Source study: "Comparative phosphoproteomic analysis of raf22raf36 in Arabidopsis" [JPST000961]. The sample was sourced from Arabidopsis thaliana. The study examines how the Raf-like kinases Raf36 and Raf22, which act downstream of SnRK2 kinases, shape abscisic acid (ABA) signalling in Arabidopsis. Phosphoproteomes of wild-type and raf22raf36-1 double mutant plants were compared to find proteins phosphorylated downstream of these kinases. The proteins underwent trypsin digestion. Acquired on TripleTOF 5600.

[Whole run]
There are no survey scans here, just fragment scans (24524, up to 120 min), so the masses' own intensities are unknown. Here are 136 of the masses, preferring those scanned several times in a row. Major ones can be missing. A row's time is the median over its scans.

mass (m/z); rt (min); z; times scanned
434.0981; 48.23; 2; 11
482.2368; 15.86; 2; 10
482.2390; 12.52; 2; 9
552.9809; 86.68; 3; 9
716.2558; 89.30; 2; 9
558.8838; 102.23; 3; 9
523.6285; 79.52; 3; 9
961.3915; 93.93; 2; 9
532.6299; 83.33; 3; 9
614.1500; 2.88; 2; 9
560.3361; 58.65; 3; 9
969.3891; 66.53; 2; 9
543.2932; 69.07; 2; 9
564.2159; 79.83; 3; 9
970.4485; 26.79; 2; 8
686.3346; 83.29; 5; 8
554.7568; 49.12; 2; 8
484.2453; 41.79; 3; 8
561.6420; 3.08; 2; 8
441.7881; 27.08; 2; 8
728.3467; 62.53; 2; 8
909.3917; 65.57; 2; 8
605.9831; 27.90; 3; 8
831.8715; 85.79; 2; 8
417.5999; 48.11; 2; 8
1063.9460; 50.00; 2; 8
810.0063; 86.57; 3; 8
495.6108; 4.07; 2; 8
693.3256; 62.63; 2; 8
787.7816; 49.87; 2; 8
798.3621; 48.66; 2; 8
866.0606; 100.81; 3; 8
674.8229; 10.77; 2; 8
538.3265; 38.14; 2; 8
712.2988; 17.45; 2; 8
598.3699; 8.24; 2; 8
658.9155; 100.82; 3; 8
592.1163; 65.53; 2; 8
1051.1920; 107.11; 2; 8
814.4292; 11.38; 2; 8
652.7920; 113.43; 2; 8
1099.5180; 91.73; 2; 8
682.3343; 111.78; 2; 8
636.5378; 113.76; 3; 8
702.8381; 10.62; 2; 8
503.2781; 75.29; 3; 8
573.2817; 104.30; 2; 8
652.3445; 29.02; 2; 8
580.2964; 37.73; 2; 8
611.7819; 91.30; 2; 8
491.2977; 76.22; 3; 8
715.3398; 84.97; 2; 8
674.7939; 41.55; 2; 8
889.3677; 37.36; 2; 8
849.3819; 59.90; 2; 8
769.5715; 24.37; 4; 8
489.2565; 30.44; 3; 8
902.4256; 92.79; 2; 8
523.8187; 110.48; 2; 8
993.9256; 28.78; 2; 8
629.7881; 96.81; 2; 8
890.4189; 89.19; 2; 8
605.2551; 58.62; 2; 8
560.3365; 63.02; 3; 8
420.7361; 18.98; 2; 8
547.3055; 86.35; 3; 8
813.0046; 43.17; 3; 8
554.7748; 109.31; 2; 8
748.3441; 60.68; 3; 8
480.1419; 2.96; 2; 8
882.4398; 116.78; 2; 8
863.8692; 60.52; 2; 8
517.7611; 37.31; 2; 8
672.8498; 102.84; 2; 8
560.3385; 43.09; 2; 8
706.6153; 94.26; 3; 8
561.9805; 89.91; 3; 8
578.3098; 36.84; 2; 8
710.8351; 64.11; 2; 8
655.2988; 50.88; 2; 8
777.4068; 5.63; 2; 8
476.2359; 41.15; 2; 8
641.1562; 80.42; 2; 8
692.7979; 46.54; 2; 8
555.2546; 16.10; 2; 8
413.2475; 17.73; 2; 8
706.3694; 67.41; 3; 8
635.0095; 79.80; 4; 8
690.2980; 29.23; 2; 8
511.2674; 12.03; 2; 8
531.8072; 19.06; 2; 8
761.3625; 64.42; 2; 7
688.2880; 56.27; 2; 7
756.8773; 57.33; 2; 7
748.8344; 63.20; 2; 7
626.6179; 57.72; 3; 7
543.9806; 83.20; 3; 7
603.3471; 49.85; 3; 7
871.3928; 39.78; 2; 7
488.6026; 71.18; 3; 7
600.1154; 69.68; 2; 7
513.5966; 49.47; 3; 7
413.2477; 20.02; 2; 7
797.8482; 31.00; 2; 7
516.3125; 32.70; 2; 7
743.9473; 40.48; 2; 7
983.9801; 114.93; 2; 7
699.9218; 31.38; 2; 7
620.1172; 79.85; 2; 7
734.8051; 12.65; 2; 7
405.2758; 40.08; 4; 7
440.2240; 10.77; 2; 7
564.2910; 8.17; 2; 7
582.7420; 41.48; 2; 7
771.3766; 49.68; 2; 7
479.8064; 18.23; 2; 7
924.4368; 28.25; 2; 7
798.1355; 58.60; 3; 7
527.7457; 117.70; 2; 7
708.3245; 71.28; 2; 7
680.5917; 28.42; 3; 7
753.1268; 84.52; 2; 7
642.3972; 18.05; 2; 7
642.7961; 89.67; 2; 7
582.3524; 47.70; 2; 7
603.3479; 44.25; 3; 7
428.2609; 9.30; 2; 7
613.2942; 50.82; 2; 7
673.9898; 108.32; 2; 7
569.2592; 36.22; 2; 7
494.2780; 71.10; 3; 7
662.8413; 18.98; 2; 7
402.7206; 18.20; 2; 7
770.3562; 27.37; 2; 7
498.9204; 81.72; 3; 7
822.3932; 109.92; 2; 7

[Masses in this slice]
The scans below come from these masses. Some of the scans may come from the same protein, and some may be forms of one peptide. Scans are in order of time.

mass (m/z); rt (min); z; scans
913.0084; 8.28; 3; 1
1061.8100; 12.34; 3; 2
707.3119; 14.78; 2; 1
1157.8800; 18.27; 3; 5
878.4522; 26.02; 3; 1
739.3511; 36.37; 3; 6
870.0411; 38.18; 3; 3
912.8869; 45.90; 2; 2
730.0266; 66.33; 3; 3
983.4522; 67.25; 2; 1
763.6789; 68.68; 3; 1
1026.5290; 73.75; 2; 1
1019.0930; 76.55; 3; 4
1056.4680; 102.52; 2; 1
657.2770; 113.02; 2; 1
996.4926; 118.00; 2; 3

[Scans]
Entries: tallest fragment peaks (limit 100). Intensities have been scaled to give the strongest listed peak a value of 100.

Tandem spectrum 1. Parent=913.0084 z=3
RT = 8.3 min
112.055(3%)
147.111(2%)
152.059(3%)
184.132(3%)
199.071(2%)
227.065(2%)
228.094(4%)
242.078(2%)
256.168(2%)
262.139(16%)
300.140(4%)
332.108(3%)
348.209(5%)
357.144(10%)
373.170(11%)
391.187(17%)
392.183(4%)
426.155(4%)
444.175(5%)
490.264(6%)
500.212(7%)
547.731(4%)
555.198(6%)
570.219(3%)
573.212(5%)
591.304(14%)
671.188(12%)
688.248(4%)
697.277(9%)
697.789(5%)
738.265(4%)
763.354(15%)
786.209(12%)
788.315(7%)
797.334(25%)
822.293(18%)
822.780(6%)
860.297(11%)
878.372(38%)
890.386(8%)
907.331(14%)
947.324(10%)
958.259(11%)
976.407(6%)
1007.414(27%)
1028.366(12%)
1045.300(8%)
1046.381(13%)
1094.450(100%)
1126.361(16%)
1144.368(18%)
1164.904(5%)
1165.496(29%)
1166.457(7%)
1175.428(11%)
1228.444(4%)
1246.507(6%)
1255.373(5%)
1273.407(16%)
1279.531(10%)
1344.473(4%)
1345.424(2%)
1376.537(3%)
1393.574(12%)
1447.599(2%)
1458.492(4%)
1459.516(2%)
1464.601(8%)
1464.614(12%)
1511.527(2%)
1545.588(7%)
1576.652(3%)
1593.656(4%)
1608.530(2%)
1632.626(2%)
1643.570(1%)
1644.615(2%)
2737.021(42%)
Proposed sequence: SAS[Phospho]ESEDGDSVEANNASEDGDTVEDK, 60%; else S[Phospho]ASESEDGDSVEANNASEDGDTVEDK, 20%; else SASES[Phospho]EDGDSVEANNASEDGDTVEDK, 20%
The site of the modification is ambiguous.
Source protein: RRM domain-containing protein (AXX17_At2g31980, A0A178W0G5)
Identified fragments (best match): 147.111 (y1), 228.094 (b3-H3PO4), 262.139 (y2), 332.108 (internal SED), 357.144 (b4-H3PO4), 373.170 (y3-H2O), 391.187 (y3), 392.183 (y3 isotope), 444.175 (b5-H3PO4), 490.264 (y4), 547.731 (y10++), 573.212 (b6-H3PO4), 591.304 (y5), 671.188 (b6), 688.248 (b7-H3PO4), 697.277 (y13++), 697.789 (y13++ isotope), 763.354 (y7), 786.209 (b7), 788.315 (y15-H2O++), 797.334 (y15++), 860.297 (b9-H3PO4), 878.372 (y8), 890.386 (y17++), 907.331 (precursor-NH3+++), 947.324 (b10-H3PO4), 958.259 (b9), 976.407 (y19++), 1007.414 (y9), 1045.300 (b10), 1046.381 (b11-H3PO4), 1094.450 (y10), 1126.361 (b11-H2O), 1144.368 (b11), 1165.496 (y11), 1175.428 (b12-H3PO4), 1255.373 (b12-H2O), 1273.407 (b12), 1279.531 (y12), 1344.473 (b13), 1376.537 (y13-NH3), 1393.574 (y13), 1447.599 (y14-NH3), 1458.492 (b14), 1459.516 (b14 isotope), 1464.614 (y14), 1545.588 (b16-H3PO4), 1576.652 (y15-NH3), 1593.656 (y15), 1632.626 (b17-H3PO4), 1643.570 (b16), 2737.021 (precursor)

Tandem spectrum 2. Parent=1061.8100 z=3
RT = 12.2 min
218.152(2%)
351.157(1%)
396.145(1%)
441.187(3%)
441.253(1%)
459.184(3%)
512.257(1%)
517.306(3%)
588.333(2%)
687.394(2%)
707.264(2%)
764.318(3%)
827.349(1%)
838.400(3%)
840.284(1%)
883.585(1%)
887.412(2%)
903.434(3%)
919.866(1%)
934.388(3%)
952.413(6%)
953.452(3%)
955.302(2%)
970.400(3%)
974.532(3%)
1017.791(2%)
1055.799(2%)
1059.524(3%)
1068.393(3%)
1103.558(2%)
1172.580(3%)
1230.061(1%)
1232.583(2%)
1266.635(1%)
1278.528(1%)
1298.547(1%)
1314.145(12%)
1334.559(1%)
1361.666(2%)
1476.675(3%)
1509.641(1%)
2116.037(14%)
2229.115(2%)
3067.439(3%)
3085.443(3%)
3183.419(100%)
Proposed sequence: S[Phospho]TSSNPADDIPLTEAKDEEEASEVAGLEAK, 35%; else STS[Phospho]SNPADDIPLTEAKDEEEASEVAGLEAK, 25%; else STSS[Phospho]NPADDIPLTEAKDEEEASEVAGLEAK, 20%; else ST[Phospho]SSNPADDIPLTEAKDEEEASEVAGLEAK, 15%
The site of the modification is ambiguous.
Source protein: Villin-2 (VLN2, O81644)
Identified fragments (best match): 218.152 (y2), 459.184 (b5-H3PO4), 517.306 (y5), 588.333 (y6), 687.394 (y7), 707.264 (b7-H2O), 838.400 (y16++), 840.284 (b8), 953.452 (y18++), 955.302 (b9), 970.400 (b10-H3PO4), 974.532 (y10), 1055.799 (precursor-H2O+++), 1068.393 (b10), 1103.558 (y11), 1172.580 (y22++), 1230.061 (y23++), 1232.583 (y12), 1278.528 (b12), 1298.547 (b24++), 1314.145 (y25++), 1361.666 (y13), 1476.675 (y14), 2116.037 (y20), 2229.115 (y21), 3183.419 (precursor)

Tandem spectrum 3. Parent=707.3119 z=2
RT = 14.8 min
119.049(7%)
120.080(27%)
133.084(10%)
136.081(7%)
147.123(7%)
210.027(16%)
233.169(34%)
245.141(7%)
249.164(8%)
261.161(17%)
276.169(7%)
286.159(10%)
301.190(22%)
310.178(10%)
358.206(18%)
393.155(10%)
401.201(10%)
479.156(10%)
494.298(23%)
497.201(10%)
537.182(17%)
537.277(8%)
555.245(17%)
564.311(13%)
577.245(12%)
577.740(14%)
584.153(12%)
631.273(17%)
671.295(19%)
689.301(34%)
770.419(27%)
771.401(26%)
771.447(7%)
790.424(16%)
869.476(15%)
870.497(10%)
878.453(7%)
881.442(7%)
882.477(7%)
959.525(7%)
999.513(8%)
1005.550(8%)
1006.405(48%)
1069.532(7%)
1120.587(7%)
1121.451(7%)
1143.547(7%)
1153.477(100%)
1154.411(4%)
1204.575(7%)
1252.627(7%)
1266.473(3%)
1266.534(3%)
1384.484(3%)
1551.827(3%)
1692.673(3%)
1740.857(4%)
Proposed sequence: FLIY[Phospho]EYM[Oxidation]PNK, 75%; else FLIYEY[Phospho]M[Oxidation]PNK, 15%
The site of the modification is ambiguous.
Source protein: Putative receptor-like protein kinase At1g80870 (At1g80870, Q9SAH3)
Identified fragments (best match): 120.080 (imm. F), 233.169 (a2), 261.161 (b2), 358.206 (y3), 577.245 (y8++), 577.740 (y8++ isotope), 1153.477 (b8), 1266.534 (y9)

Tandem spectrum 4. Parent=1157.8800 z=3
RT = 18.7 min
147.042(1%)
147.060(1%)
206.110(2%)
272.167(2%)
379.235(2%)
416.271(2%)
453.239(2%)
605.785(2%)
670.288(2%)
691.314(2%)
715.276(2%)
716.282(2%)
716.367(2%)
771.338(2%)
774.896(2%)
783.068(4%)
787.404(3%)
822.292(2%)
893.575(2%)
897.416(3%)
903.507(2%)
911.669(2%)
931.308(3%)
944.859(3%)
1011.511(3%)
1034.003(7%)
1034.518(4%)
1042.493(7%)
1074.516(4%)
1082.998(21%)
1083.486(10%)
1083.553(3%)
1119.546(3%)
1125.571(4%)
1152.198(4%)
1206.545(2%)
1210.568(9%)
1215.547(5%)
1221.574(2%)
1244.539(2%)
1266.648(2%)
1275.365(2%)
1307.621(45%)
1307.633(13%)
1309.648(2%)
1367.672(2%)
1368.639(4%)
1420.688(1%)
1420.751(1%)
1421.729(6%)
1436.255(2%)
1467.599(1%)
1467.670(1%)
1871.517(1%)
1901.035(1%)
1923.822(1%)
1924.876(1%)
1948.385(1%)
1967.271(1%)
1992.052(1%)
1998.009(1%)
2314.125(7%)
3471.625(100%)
Proposed sequence: S[Phospho]PEHALFTKPVYDQTEQLPPAPWETQEPR, 85%
Source protein: TOM1-like protein 3 (TOL3, Q9LPL6)
Identified fragments: 272.167 (y2), 379.235 (internal LPPA), 605.785 (y10++), 715.276 (b6), 774.896 (y13++), 1011.511 (y17++), 1034.003 (b18-H3PO4++), 1034.518 (b18-H3PO4++ isotope), 1042.493 (y8), 1074.516 (b18-NH3++), 1082.998 (b18++), 1083.486 (b18++ isotope), 1152.198 (precursor-NH3+++), 1206.545 (b21-H2O++), 1210.568 (y10), 1215.547 (b21++), 1307.633 (y11), 1420.751 (y12), 1467.670 (b13-H3PO4), 1923.822 (b16), 3471.625 (precursor)

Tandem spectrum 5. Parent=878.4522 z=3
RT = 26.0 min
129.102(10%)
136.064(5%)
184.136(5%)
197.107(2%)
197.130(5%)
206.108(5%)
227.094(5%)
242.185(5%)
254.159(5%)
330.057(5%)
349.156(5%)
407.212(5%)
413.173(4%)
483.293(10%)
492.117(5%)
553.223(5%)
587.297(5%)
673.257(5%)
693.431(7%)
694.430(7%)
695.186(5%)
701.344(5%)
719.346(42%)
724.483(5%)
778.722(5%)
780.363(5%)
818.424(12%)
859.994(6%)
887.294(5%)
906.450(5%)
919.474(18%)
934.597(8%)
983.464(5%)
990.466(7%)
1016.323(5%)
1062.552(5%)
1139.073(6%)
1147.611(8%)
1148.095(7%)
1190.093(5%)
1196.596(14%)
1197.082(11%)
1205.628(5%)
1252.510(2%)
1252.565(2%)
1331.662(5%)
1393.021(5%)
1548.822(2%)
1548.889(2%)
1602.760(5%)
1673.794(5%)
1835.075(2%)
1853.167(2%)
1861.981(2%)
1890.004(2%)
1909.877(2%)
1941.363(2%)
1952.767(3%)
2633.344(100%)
Proposed sequence: LKPVGTKPIPETS[Phospho]GSAATVPESSTAK, 45%; else LKPVGTKPIPET[Phospho]SGSAATVPESSTAK, 25%; else LKPVGTKPIPETSGS[Phospho]AATVPESSTAK, 20%
The site of the modification is ambiguous.
Source protein: GLABROUS1 enhancer-binding protein-like (GEBPL, Q9SB42)
Identified fragments (best match): 129.102 (y1-H2O), 242.185 (b2), 483.293 (internal PVGTK), 701.344 (y7-H2O), 719.346 (y7), 724.483 (b7), 818.424 (y8), 906.450 (y19-H3PO4++), 919.474 (y9), 934.597 (b9), 1062.552 (b21-NH3++), 1139.073 (y23-H2O++), 1147.611 (y24-H3PO4++), 1148.095 (y23++), 1196.596 (y24++), 1197.082 (y24++ isotope), 1205.628 (y13), 1909.877 (y19), 2633.344 (precursor)

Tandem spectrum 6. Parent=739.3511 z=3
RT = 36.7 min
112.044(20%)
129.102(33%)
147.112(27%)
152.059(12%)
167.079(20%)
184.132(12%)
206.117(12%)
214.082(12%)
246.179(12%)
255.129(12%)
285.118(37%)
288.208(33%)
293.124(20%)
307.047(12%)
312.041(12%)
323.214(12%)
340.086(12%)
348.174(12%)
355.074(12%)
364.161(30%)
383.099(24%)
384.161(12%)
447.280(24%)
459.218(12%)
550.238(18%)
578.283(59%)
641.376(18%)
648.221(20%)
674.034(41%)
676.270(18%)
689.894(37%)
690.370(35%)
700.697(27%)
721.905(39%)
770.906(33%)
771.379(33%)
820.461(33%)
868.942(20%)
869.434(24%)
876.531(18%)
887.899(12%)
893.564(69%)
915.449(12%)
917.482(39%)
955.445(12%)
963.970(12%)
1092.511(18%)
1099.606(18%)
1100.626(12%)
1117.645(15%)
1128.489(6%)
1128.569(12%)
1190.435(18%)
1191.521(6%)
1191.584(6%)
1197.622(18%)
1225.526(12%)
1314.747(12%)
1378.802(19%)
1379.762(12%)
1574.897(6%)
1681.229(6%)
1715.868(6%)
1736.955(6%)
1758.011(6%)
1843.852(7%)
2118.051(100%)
Proposed sequence: ASGS[Phospho]PPVPVM[Oxidation]HS[Phospho]PPRPVTVK, 55%; else AS[Phospho]GSPPVPVM[Oxidation]HS[Phospho]PPRPVTVK, 35%
The site of the modification is ambiguous.
Source protein: SNW/SKI-interacting protein (SKIP, O80653)
Identified fragments (best match): 129.102 (y1-H2O), 147.112 (y1), 246.179 (y2), 285.118 (b4-H3PO4), 383.099 (b4), 447.280 (y8++), 578.283 (b7-H3PO4), 648.221 (internal PVM[Oxidation]HS[Phospho]), 676.270 (b7), 721.905 (y13-H3PO4++), 770.906 (y13++), 868.942 (y15++), 869.434 (y15++ isotope), 876.531 (y8-NH3), 893.564 (y8), 917.482 (y16++), 955.445 (b10-CH4SO), 1099.606 (y10-H3PO4), 1100.626 (y10-H3PO4 isotope), 1197.622 (y10), 1225.526 (b12-H3PO4), 1736.955 (y15)

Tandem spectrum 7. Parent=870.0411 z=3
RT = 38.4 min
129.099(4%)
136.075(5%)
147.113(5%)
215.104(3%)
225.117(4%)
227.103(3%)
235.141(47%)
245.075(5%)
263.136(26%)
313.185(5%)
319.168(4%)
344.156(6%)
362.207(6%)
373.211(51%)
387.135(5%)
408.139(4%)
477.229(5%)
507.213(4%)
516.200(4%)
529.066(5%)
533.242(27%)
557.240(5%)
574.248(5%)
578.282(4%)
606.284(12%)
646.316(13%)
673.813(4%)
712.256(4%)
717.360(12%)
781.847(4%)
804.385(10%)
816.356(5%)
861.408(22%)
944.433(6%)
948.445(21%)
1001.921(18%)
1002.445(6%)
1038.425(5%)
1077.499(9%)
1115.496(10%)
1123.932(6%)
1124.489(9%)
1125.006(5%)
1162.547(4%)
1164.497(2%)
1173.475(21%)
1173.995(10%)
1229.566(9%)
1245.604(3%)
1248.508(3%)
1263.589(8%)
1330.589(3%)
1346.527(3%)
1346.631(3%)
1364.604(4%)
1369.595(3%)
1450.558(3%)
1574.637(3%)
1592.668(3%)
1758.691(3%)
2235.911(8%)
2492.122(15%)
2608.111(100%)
Proposed sequence: YVVDEPSKDETT[Phospho]SESGSALC[Carbamidomethyl]PEK, 45%; else YVVDEPSKDET[Phospho]TSESGSALC[Carbamidomethyl]PEK, 35%; else YVVDEPSKDETTS[Phospho]ESGSALC[Carbamidomethyl]PEK, 10%; else YVVDEPS[Phospho]KDETTSESGSALC[Carbamidomethyl]PEK, 10%
The site of the modification is ambiguous.
Source protein: Neurofilament protein-like protein (At3g05900, F4J9K9)
Identified fragments (best match): 129.099 (y1-H2O), 136.075 (imm. Y), 147.113 (y1), 215.104 (internal VD), 227.103 (internal EP), 235.141 (a2), 245.075 (internal DE), 263.136 (b2), 313.185 (internal PSK), 362.207 (b3), 373.211 (y3), 387.135 (internal C[Carbamidomethyl]PE), 477.229 (b4), 516.200 (y4-NH3), 533.242 (y4), 574.248 (y11-NH3++), 578.282 (a5), 606.284 (b5), 646.316 (y5), 673.813 (b12-H3PO4++), 717.360 (y6), 781.847 (b14-H3PO4++), 804.385 (y7), 861.408 (y8), 948.445 (y9), 1001.921 (y18++), 1038.425 (b19++), 1077.499 (y10), 1123.932 (y20++), 1124.489 (y21-H3PO4++), 1125.006 (y21-H3PO4++ isotope), 1162.547 (b10), 1164.497 (y11), 1173.475 (y21++), 1173.995 (y22-H3PO4++), 1245.604 (b11-H2O), 1263.589 (b11), 1346.631 (b12-H3PO4), 1592.668 (y15-H3PO4), 2235.911 (b20), 2608.111 (precursor)

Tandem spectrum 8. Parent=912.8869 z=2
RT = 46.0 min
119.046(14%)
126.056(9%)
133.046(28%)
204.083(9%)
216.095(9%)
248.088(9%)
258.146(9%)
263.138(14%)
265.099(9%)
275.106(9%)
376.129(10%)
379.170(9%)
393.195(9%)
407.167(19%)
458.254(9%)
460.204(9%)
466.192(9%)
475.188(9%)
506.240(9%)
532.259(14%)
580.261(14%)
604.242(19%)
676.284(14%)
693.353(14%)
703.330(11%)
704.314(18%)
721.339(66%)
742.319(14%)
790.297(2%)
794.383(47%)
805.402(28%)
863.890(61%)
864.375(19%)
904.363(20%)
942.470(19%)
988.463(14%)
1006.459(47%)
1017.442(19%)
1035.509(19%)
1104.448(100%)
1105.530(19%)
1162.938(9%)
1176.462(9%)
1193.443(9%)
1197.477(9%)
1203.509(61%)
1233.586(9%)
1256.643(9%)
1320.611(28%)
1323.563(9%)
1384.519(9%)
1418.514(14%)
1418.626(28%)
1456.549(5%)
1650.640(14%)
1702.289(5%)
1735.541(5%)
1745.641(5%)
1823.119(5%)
Proposed sequence: VFC[Carbamidomethyl]SQVSNLS[Phospho]TEM[Oxidation]AR, 55%; else VFC[Carbamidomethyl]SQVSNLST[Phospho]EM[Oxidation]AR, 45%
The site of the modification is ambiguous.
Source protein: Enhancer of mRNA-decapping protein 4 (VCS, Q9LTT8)
Identified fragments (best match): 133.046 (imm. C(cam)), 216.095 (internal SQ), 376.129 (internal C[Carbamidomethyl]SQ), 379.170 (a3), 393.195 (y3), 407.167 (b3), 460.204 (y8-H3PO4++), 604.242 (b5-H2O), 693.353 (a6), 703.330 (b6-H2O), 704.314 (b6-NH3), 721.339 (b6), 790.297 (y6), 805.402 (y7-H3PO4), 863.890 (precursor-H3PO4++), 904.363 (precursor-NH3++), 1006.459 (y9-H3PO4), 1017.442 (y8), 1035.509 (b9), 1104.448 (y9), 1105.530 (y10-H3PO4), 1203.509 (y10), 1233.586 (y11-H3PO4), 1320.611 (y12-H3PO4), 1418.626 (y12), 1650.640 (b14)

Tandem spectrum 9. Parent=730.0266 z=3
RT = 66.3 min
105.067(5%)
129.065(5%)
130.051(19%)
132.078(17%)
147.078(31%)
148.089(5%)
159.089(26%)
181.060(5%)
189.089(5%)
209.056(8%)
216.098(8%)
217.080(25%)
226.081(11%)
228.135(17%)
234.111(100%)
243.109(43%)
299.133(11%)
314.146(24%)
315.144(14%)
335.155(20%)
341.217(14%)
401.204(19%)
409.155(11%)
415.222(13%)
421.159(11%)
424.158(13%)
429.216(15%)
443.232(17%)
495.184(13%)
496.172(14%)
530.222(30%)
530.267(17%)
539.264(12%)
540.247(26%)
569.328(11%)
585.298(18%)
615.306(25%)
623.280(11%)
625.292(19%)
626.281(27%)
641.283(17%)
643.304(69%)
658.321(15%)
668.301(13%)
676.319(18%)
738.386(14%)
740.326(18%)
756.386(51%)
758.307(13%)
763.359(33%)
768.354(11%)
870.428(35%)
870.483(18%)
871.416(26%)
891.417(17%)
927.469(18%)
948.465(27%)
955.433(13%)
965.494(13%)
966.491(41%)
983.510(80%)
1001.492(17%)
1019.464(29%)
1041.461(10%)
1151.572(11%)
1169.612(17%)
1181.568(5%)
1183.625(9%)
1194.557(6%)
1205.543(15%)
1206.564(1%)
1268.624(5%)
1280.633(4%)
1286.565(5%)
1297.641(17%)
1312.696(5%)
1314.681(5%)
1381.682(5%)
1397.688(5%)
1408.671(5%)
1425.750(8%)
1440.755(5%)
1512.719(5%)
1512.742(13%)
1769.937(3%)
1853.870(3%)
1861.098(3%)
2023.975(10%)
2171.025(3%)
Proposed sequence: NQATDIINLWQQSGGNLTSQ, 99%
Source protein: Small ribosomal subunit protein cS23z (At1g68590, Q9SX22)
Identified fragments: 129.065 (y1-H2O), 130.051 (y1-NH3), 147.078 (y1), 159.089 (imm. W), 189.089 (internal TS), 216.098 (y2-H2O), 217.080 (y2-NH3), 226.081 (b2-NH3), 228.135 (internal IN), 234.111 (y2), 243.109 (b2), 314.146 (b3), 315.144 (internal WQ), 335.155 (y3), 341.217 (internal IIN), 401.204 (internal ATDI), 530.222 (b5), 615.306 (a6), 625.292 (b6-H2O), 626.281 (b6-NH3), 643.304 (b6), 658.321 (y7-H2O), 676.319 (y7), 738.386 (b7-H2O), 756.386 (b7), 763.359 (y8), 870.428 (b8), 891.417 (y9), 965.494 (b9-H2O), 966.491 (b9-NH3), 983.510 (b9), 1001.492 (y10-H2O), 1019.464 (y10), 1151.572 (b10-H2O), 1169.612 (b10), 1205.543 (y11), 1206.564 (y11 isotope), 1280.633 (b11-NH3), 1297.641 (b11), 1408.671 (b12-NH3), 1425.750 (b12), 1512.742 (b13), 1853.870 (b17), 2023.975 (b19-H2O)

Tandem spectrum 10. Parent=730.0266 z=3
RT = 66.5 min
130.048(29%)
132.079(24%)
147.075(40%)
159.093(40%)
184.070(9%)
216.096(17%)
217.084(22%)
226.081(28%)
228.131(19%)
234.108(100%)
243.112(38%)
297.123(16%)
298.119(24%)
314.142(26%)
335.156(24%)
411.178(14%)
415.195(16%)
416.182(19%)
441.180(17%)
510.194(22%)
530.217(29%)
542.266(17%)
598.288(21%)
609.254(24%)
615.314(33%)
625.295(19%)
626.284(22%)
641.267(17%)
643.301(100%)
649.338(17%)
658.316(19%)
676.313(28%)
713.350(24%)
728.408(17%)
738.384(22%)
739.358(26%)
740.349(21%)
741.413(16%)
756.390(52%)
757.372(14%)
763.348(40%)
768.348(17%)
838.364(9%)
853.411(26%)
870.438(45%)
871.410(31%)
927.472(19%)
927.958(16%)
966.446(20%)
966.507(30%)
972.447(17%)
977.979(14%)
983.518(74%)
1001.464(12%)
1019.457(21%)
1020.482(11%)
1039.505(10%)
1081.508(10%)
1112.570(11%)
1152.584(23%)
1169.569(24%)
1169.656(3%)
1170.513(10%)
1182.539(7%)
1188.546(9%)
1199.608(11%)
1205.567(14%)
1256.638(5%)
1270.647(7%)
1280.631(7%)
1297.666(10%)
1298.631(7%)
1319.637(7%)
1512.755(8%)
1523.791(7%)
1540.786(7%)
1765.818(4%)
Same precursor as scan 9 and at about the same time. Shared peaks include scan 9's b13, y1, y2, y3, y7, y8, y10 and y11.
Proposed sequence: NQATDIINLWQQSGGNLTSQ, 99%
Source protein: Small ribosomal subunit protein cS23z (At1g68590, Q9SX22)
Identified fragments: 130.048 (y1-NH3), 147.075 (y1), 159.093 (imm. W), 216.096 (y2-H2O), 217.084 (y2-NH3), 226.081 (b2-NH3), 228.131 (internal IN), 234.108 (y2), 243.112 (b2), 297.123 (b3-NH3), 314.142 (b3), 335.156 (y3), 415.195 (b4), 416.182 (internal QATD), 530.217 (b5), 542.266 (internal NLWQ), 615.314 (a6), 625.295 (b6-H2O), 626.284 (b6-NH3), 643.301 (b6), 658.316 (y7-H2O), 676.313 (y7), 738.384 (b7-H2O), 739.358 (b7-NH3), 740.349 (b7-NH3 isotope), 756.390 (b7), 763.348 (y8), 853.411 (b8-NH3), 870.438 (b8), 966.507 (b9-NH3), 983.518 (b9), 1001.464 (y10-H2O), 1019.457 (y10), 1152.584 (b10-NH3), 1169.569 (b10), 1188.546 (y11-NH3), 1205.567 (y11), 1280.631 (b11-NH3), 1297.666 (b11), 1512.755 (b13)

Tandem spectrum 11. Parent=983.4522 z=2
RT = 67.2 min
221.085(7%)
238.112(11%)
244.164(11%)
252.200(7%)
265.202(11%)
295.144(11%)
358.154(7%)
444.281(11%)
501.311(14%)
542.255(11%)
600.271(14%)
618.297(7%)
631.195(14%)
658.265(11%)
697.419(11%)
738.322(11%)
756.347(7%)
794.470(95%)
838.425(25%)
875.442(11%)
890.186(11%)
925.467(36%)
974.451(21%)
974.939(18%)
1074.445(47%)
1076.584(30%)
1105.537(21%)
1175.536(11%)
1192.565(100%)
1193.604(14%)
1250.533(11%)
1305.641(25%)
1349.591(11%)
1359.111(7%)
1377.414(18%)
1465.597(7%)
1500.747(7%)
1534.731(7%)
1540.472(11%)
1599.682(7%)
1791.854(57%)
Proposed sequence: SSPQC[Carbamidomethyl]TLSGSS[Phospho]PPVGSLPK, 70%; else SSPQC[Carbamidomethyl]TLSGS[Phospho]SPPVGSLPK, 25%
The site of the modification is ambiguous.
Source protein: La-related protein 1A (LARP1A, Q940X9)
Identified fragments (best match): 244.164 (y2), 444.281 (y4), 501.311 (y5), 600.271 (internal PQC[Carbamidomethyl]TL), 697.419 (y7), 756.347 (b7-H2O), 794.470 (y8), 974.451 (precursor-H2O++), 974.939 (precursor-NH3++), 1074.445 (b11-H3PO4), 1105.537 (y11), 1175.536 (y12-NH3), 1192.565 (y12), 1305.641 (y13), 1465.597 (b14), 1791.854 (y17)

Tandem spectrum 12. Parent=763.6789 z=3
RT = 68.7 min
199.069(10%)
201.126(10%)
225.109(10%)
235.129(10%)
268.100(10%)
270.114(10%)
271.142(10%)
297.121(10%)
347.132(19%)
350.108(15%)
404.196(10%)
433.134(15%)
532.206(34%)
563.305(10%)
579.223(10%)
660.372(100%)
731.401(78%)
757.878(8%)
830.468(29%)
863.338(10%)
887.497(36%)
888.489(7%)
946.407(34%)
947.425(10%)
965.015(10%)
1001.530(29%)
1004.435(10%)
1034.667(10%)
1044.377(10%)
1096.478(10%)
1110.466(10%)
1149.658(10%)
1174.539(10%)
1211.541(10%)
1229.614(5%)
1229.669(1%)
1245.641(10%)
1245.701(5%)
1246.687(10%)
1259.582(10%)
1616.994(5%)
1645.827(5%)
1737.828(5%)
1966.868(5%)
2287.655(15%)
Proposed sequence: DM[Oxidation]STVQNAT[Phospho]PFNGVAPSTTVR, 85%; else DM[Oxidation]ST[Phospho]VQNATPFNGVAPSTTVR, 10%
The site of the modification is ambiguous.
Source protein: Nitrilase 1 (NIT1, P32961)
Identified fragments (best match): 199.069 (b2-CH4SO), 201.126 (internal TV), 271.142 (internal NGV), 350.108 (b3), 433.134 (b4-H2O), 532.206 (b5-H2O), 563.305 (y5), 660.372 (y6), 731.401 (y7), 830.468 (y8), 863.338 (b8), 887.497 (y9), 888.489 (y9 isotope), 946.407 (b9-H3PO4), 947.425 (b9-H3PO4 isotope), 965.015 (y19-H3PO4++), 1001.530 (y10), 1044.377 (b9), 1245.641 (y12)

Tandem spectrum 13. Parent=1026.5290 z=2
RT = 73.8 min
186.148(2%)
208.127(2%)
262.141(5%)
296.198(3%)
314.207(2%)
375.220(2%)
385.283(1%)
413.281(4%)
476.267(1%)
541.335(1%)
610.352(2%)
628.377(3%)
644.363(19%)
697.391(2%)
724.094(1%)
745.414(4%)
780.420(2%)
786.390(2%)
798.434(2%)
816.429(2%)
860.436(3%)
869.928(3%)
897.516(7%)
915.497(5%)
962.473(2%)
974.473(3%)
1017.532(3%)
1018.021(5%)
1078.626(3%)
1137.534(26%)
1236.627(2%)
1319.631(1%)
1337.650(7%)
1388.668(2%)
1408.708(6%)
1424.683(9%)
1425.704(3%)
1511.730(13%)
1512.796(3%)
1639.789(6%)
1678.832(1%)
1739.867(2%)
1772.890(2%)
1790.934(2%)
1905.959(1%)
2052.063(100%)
Proposed sequence: VTIVQSSTVYNDTPATIDK, 98%
Source protein: Nitrilase 1 (NIT1, P32961) (or a close relative)
Identified fragments: 262.141 (y2), 296.198 (b3-H2O), 314.207 (b3), 375.220 (y3), 385.283 (a4), 413.281 (b4), 476.267 (y4), 541.335 (b5), 610.352 (b6-H2O), 628.377 (b6), 644.363 (y6), 697.391 (b7-H2O), 745.414 (y7), 798.434 (b8-H2O), 816.429 (b8), 860.436 (y8), 869.928 (y16++), 897.516 (b9-H2O), 915.497 (b9), 974.473 (y9), 1017.532 (precursor-H2O++), 1018.021 (precursor-NH3++), 1137.534 (y10), 1236.627 (y11), 1319.631 (y12-H2O), 1337.650 (y12), 1408.708 (b13), 1424.683 (y13), 1425.704 (y13 isotope), 1511.730 (y14), 1639.789 (y15), 1772.890 (b17-H2O), 1790.934 (b17), 1905.959 (b18), 2052.063 (precursor)

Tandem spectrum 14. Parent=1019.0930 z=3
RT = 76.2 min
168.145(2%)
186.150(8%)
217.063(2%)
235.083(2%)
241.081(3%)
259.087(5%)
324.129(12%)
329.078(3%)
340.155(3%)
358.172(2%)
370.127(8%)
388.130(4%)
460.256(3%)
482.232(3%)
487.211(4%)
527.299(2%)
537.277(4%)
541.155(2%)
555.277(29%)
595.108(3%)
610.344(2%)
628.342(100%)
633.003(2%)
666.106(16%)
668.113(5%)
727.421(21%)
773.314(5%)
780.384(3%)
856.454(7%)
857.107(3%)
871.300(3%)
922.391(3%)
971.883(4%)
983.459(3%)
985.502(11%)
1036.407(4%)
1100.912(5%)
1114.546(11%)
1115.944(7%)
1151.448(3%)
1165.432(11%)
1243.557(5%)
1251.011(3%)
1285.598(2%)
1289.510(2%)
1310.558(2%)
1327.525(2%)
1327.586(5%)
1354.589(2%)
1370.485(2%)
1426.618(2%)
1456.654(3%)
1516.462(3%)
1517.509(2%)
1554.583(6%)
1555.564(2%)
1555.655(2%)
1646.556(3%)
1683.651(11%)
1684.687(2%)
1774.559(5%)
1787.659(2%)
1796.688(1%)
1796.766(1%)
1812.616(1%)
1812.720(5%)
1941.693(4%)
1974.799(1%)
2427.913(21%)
Proposed sequence: TPNIEPQGYS[Phospho]EEEEEEEEEVPAGNAAK, 85%
Source protein: Histone deacetylase HDT1 (HDT1, Q9FVE6)
Identified fragments: 370.127 (internal EEE-H2O), 388.130 (internal EEE), 460.256 (y5), 482.232 (internal PAGNAA), 487.211 (internal EEEV), 537.277 (b5-H2O), 555.277 (b5), 628.342 (y7), 727.421 (y8), 780.384 (b7), 856.454 (y9), 983.459 (b9-NH3), 985.502 (y10), 1100.912 (y19-H2O++), 1114.546 (y11), 1243.557 (y12), 1251.011 (y22++), 1327.586 (b12-H3PO4), 1354.589 (y13-H2O), 1456.654 (b13-H3PO4), 1554.583 (b13), 1555.564 (b13 isotope), 1683.651 (b14), 1812.720 (b15), 1941.693 (b16), 2427.913 (b20)

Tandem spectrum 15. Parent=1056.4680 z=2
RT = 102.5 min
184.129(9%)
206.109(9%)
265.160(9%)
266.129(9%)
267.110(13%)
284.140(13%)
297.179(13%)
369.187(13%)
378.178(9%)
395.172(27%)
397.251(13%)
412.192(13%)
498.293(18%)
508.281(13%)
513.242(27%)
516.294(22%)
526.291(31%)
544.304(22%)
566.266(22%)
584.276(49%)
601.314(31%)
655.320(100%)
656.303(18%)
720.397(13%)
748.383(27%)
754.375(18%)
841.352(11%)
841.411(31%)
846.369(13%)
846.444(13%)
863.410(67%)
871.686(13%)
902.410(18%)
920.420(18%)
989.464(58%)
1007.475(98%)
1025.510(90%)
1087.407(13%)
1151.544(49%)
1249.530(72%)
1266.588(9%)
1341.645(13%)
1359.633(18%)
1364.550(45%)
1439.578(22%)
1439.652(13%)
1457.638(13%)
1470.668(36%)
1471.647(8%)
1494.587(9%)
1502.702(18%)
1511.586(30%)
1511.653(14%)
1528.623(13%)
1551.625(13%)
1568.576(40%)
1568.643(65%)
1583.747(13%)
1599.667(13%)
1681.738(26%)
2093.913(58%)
Proposed sequence: TLESLGFDGS[Phospho]PSSVAATQQH, 95%
Source protein: AT-hook motif nuclear-localized protein 13 (AHL13, Q940I0)
Identified fragments: 267.110 (y2-NH3), 284.140 (y2), 395.172 (y3-NH3), 412.192 (y3), 513.242 (y4), 516.294 (a5), 526.291 (b5-H2O), 544.304 (b5), 566.266 (y5-H2O), 584.276 (y5), 601.314 (b6), 655.320 (y6), 720.397 (a7), 748.383 (b7), 754.375 (y7), 841.352 (y16++), 841.411 (y8), 863.410 (b8), 902.410 (b9-H2O), 920.420 (b9), 989.464 (b10-H3PO4), 1007.475 (precursor-H3PO4++), 1025.510 (y10), 1087.407 (b10), 1151.544 (y12-H3PO4), 1249.530 (y12), 1266.588 (y13-H3PO4), 1359.633 (b14-H3PO4), 1364.550 (y13), 1439.578 (b14-H2O), 1457.638 (b14), 1470.668 (y15-H3PO4), 1471.647 (y15-H3PO4 isotope), 1494.587 (y14-NH3), 1511.586 (y14), 1528.623 (b15), 1551.625 (y15-NH3), 1568.643 (y15), 1583.747 (y16-H3PO4), 1599.667 (b16), 1681.738 (y16)

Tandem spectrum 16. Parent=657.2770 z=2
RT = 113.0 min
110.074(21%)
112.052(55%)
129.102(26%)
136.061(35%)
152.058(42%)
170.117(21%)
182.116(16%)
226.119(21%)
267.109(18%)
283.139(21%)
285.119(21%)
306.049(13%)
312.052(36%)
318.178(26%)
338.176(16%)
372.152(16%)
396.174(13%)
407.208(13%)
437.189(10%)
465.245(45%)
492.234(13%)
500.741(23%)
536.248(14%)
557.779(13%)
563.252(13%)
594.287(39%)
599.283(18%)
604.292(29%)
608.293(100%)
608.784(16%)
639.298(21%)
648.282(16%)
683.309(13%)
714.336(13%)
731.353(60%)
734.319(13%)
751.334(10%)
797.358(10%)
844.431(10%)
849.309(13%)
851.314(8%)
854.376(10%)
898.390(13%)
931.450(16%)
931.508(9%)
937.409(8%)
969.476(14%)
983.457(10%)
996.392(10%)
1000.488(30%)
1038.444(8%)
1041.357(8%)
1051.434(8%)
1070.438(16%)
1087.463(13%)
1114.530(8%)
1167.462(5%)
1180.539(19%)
Proposed sequence: TNS[Phospho]SLHEFGNK, 90%; else TNSS[Phospho]LHEFGNK, 5%; else T[Phospho]NSSLHEFGNK, 5%
The site of the modification is ambiguous.
Source protein: RAF-like serine/threonine-protein kinase 20 (RAF20, Q9SAJ2)
Identified fragments (best match): 110.074 (imm. H), 129.102 (y1-H2O), 267.109 (internal HE), 285.119 (b3-H3PO4), 318.178 (y3), 338.176 (internal SLH), 372.152 (b4-H3PO4), 465.245 (y4), 500.741 (y9-H3PO4++), 557.779 (y10-H3PO4++), 594.287 (y5), 608.293 (precursor-H3PO4++), 608.784 (precursor-H3PO4++ isotope), 648.282 (precursor-H2O++), 714.336 (y6-NH3), 731.353 (y6), 751.334 (b7-H3PO4), 844.431 (y7), 849.309 (b7), 898.390 (b8-H3PO4), 931.450 (y8), 996.392 (b8), 1000.488 (y9-H3PO4), 1114.530 (y10-H3PO4), 1167.462 (b10)

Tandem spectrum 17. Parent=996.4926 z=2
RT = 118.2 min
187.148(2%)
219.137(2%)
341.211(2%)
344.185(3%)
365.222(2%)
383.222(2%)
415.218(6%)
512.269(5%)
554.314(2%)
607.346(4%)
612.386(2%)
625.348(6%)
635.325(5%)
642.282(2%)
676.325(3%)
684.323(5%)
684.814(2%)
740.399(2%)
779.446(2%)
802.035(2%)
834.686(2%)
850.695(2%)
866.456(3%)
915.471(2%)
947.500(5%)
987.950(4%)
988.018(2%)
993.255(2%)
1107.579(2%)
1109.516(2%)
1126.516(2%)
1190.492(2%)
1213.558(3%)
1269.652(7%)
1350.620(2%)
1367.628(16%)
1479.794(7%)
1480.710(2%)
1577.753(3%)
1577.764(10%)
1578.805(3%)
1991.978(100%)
Proposed sequence: TLEAPLPGSLS[Phospho]AVNNATTR, 60%; else TLEAPLPGSLSAVNNAT[Phospho]TR, 15%; else TLEAPLPGSLSAVNNATT[Phospho]R, 15%
The site of the modification is ambiguous.
Source protein: Acyl-CoA-binding domain-containing protein 4 (ACBP4, Q9MA55)
Identified fragments (best match): 187.148 (a2), 344.185 (b3), 365.222 (internal PLPG), 415.218 (b4), 512.269 (b5), 607.346 (b6-H2O), 625.348 (b6), 635.325 (y13-H3PO4++), 676.325 (y6), 684.323 (y13++), 684.814 (y13++ isotope), 740.399 (y15-H3PO4++), 779.446 (b8), 866.456 (b9), 915.471 (y9-H3PO4), 947.500 (precursor-H3PO4++), 1109.516 (y10-NH3), 1126.516 (y10), 1213.558 (y11), 1269.652 (y13-H3PO4), 1350.620 (y13-NH3), 1367.628 (y13), 1479.794 (y15-H3PO4), 1480.710 (y14), 1577.764 (y15), 1991.978 (precursor)

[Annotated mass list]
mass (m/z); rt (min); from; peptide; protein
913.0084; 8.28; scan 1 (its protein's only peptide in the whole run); SAS[Phospho]ESEDGDSVEANNASEDGDTVEDK (site uncertain); RRM domain-containing protein (A0A178W0G5) (rests on one peptide)
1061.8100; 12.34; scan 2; S[Phospho]TSSNPADDIPLTEAKDEEEASEVAGLEAK (site uncertain); VLN2
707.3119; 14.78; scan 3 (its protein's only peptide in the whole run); FLIY[Phospho]EYM[Oxidation]PNK (site uncertain); At1g80870 (rests on one peptide)
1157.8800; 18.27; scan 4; S[Phospho]PEHALFTKPVYDQTEQLPPAPWETQEPR; TOL3
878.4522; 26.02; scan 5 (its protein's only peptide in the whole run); LKPVGTKPIPETS[Phospho]GSAATVPESSTAK (site uncertain); GEBPL (rests on one peptide)
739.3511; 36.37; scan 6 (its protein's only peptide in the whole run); ASGS[Phospho]PPVPVM[Oxidation]HS[Phospho]PPRPVTVK (site uncertain); SKIP (rests on one peptide)
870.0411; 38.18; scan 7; YVVDEPSKDETT[Phospho]SESGSALC[Carbamidomethyl]PEK (site uncertain); Neurofilament protein-like protein (F4J9K9)
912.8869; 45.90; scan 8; VFC[Carbamidomethyl]SQVSNLS[Phospho]TEM[Oxidation]AR (site uncertain); VCS
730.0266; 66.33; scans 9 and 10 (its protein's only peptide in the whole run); NQATDIINLWQQSGGNLTSQ; At1g68590 (rests on one peptide)
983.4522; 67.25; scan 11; SSPQC[Carbamidomethyl]TLSGSS[Phospho]PPVGSLPK (site uncertain); LARP1A
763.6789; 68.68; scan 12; DM[Oxidation]STVQNAT[Phospho]PFNGVAPSTTVR (site uncertain); NIT1
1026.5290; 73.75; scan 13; VTIVQSSTVYNDTPATIDK; NIT1 (or a close relative)
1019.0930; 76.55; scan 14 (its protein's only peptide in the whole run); TPNIEPQGYS[Phospho]EEEEEEEEEVPAGNAAK; HDT1 (rests on one peptide)
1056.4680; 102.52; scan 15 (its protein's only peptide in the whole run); TLESLGFDGS[Phospho]PSSVAATQQH; AHL13 (rests on one peptide)
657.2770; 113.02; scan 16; TNS[Phospho]SLHEFGNK (site uncertain); RAF20
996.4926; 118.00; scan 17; TLEAPLPGSLS[Phospho]AVNNATTR (site uncertain); ACBP4

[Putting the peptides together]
- Scans 12 and 13: 2 peptides of Nitrilase 1 (NIT1, P32961). These scans cover residues 6-45 of its 346 residues. 1 of the peptides could also come from a close relative.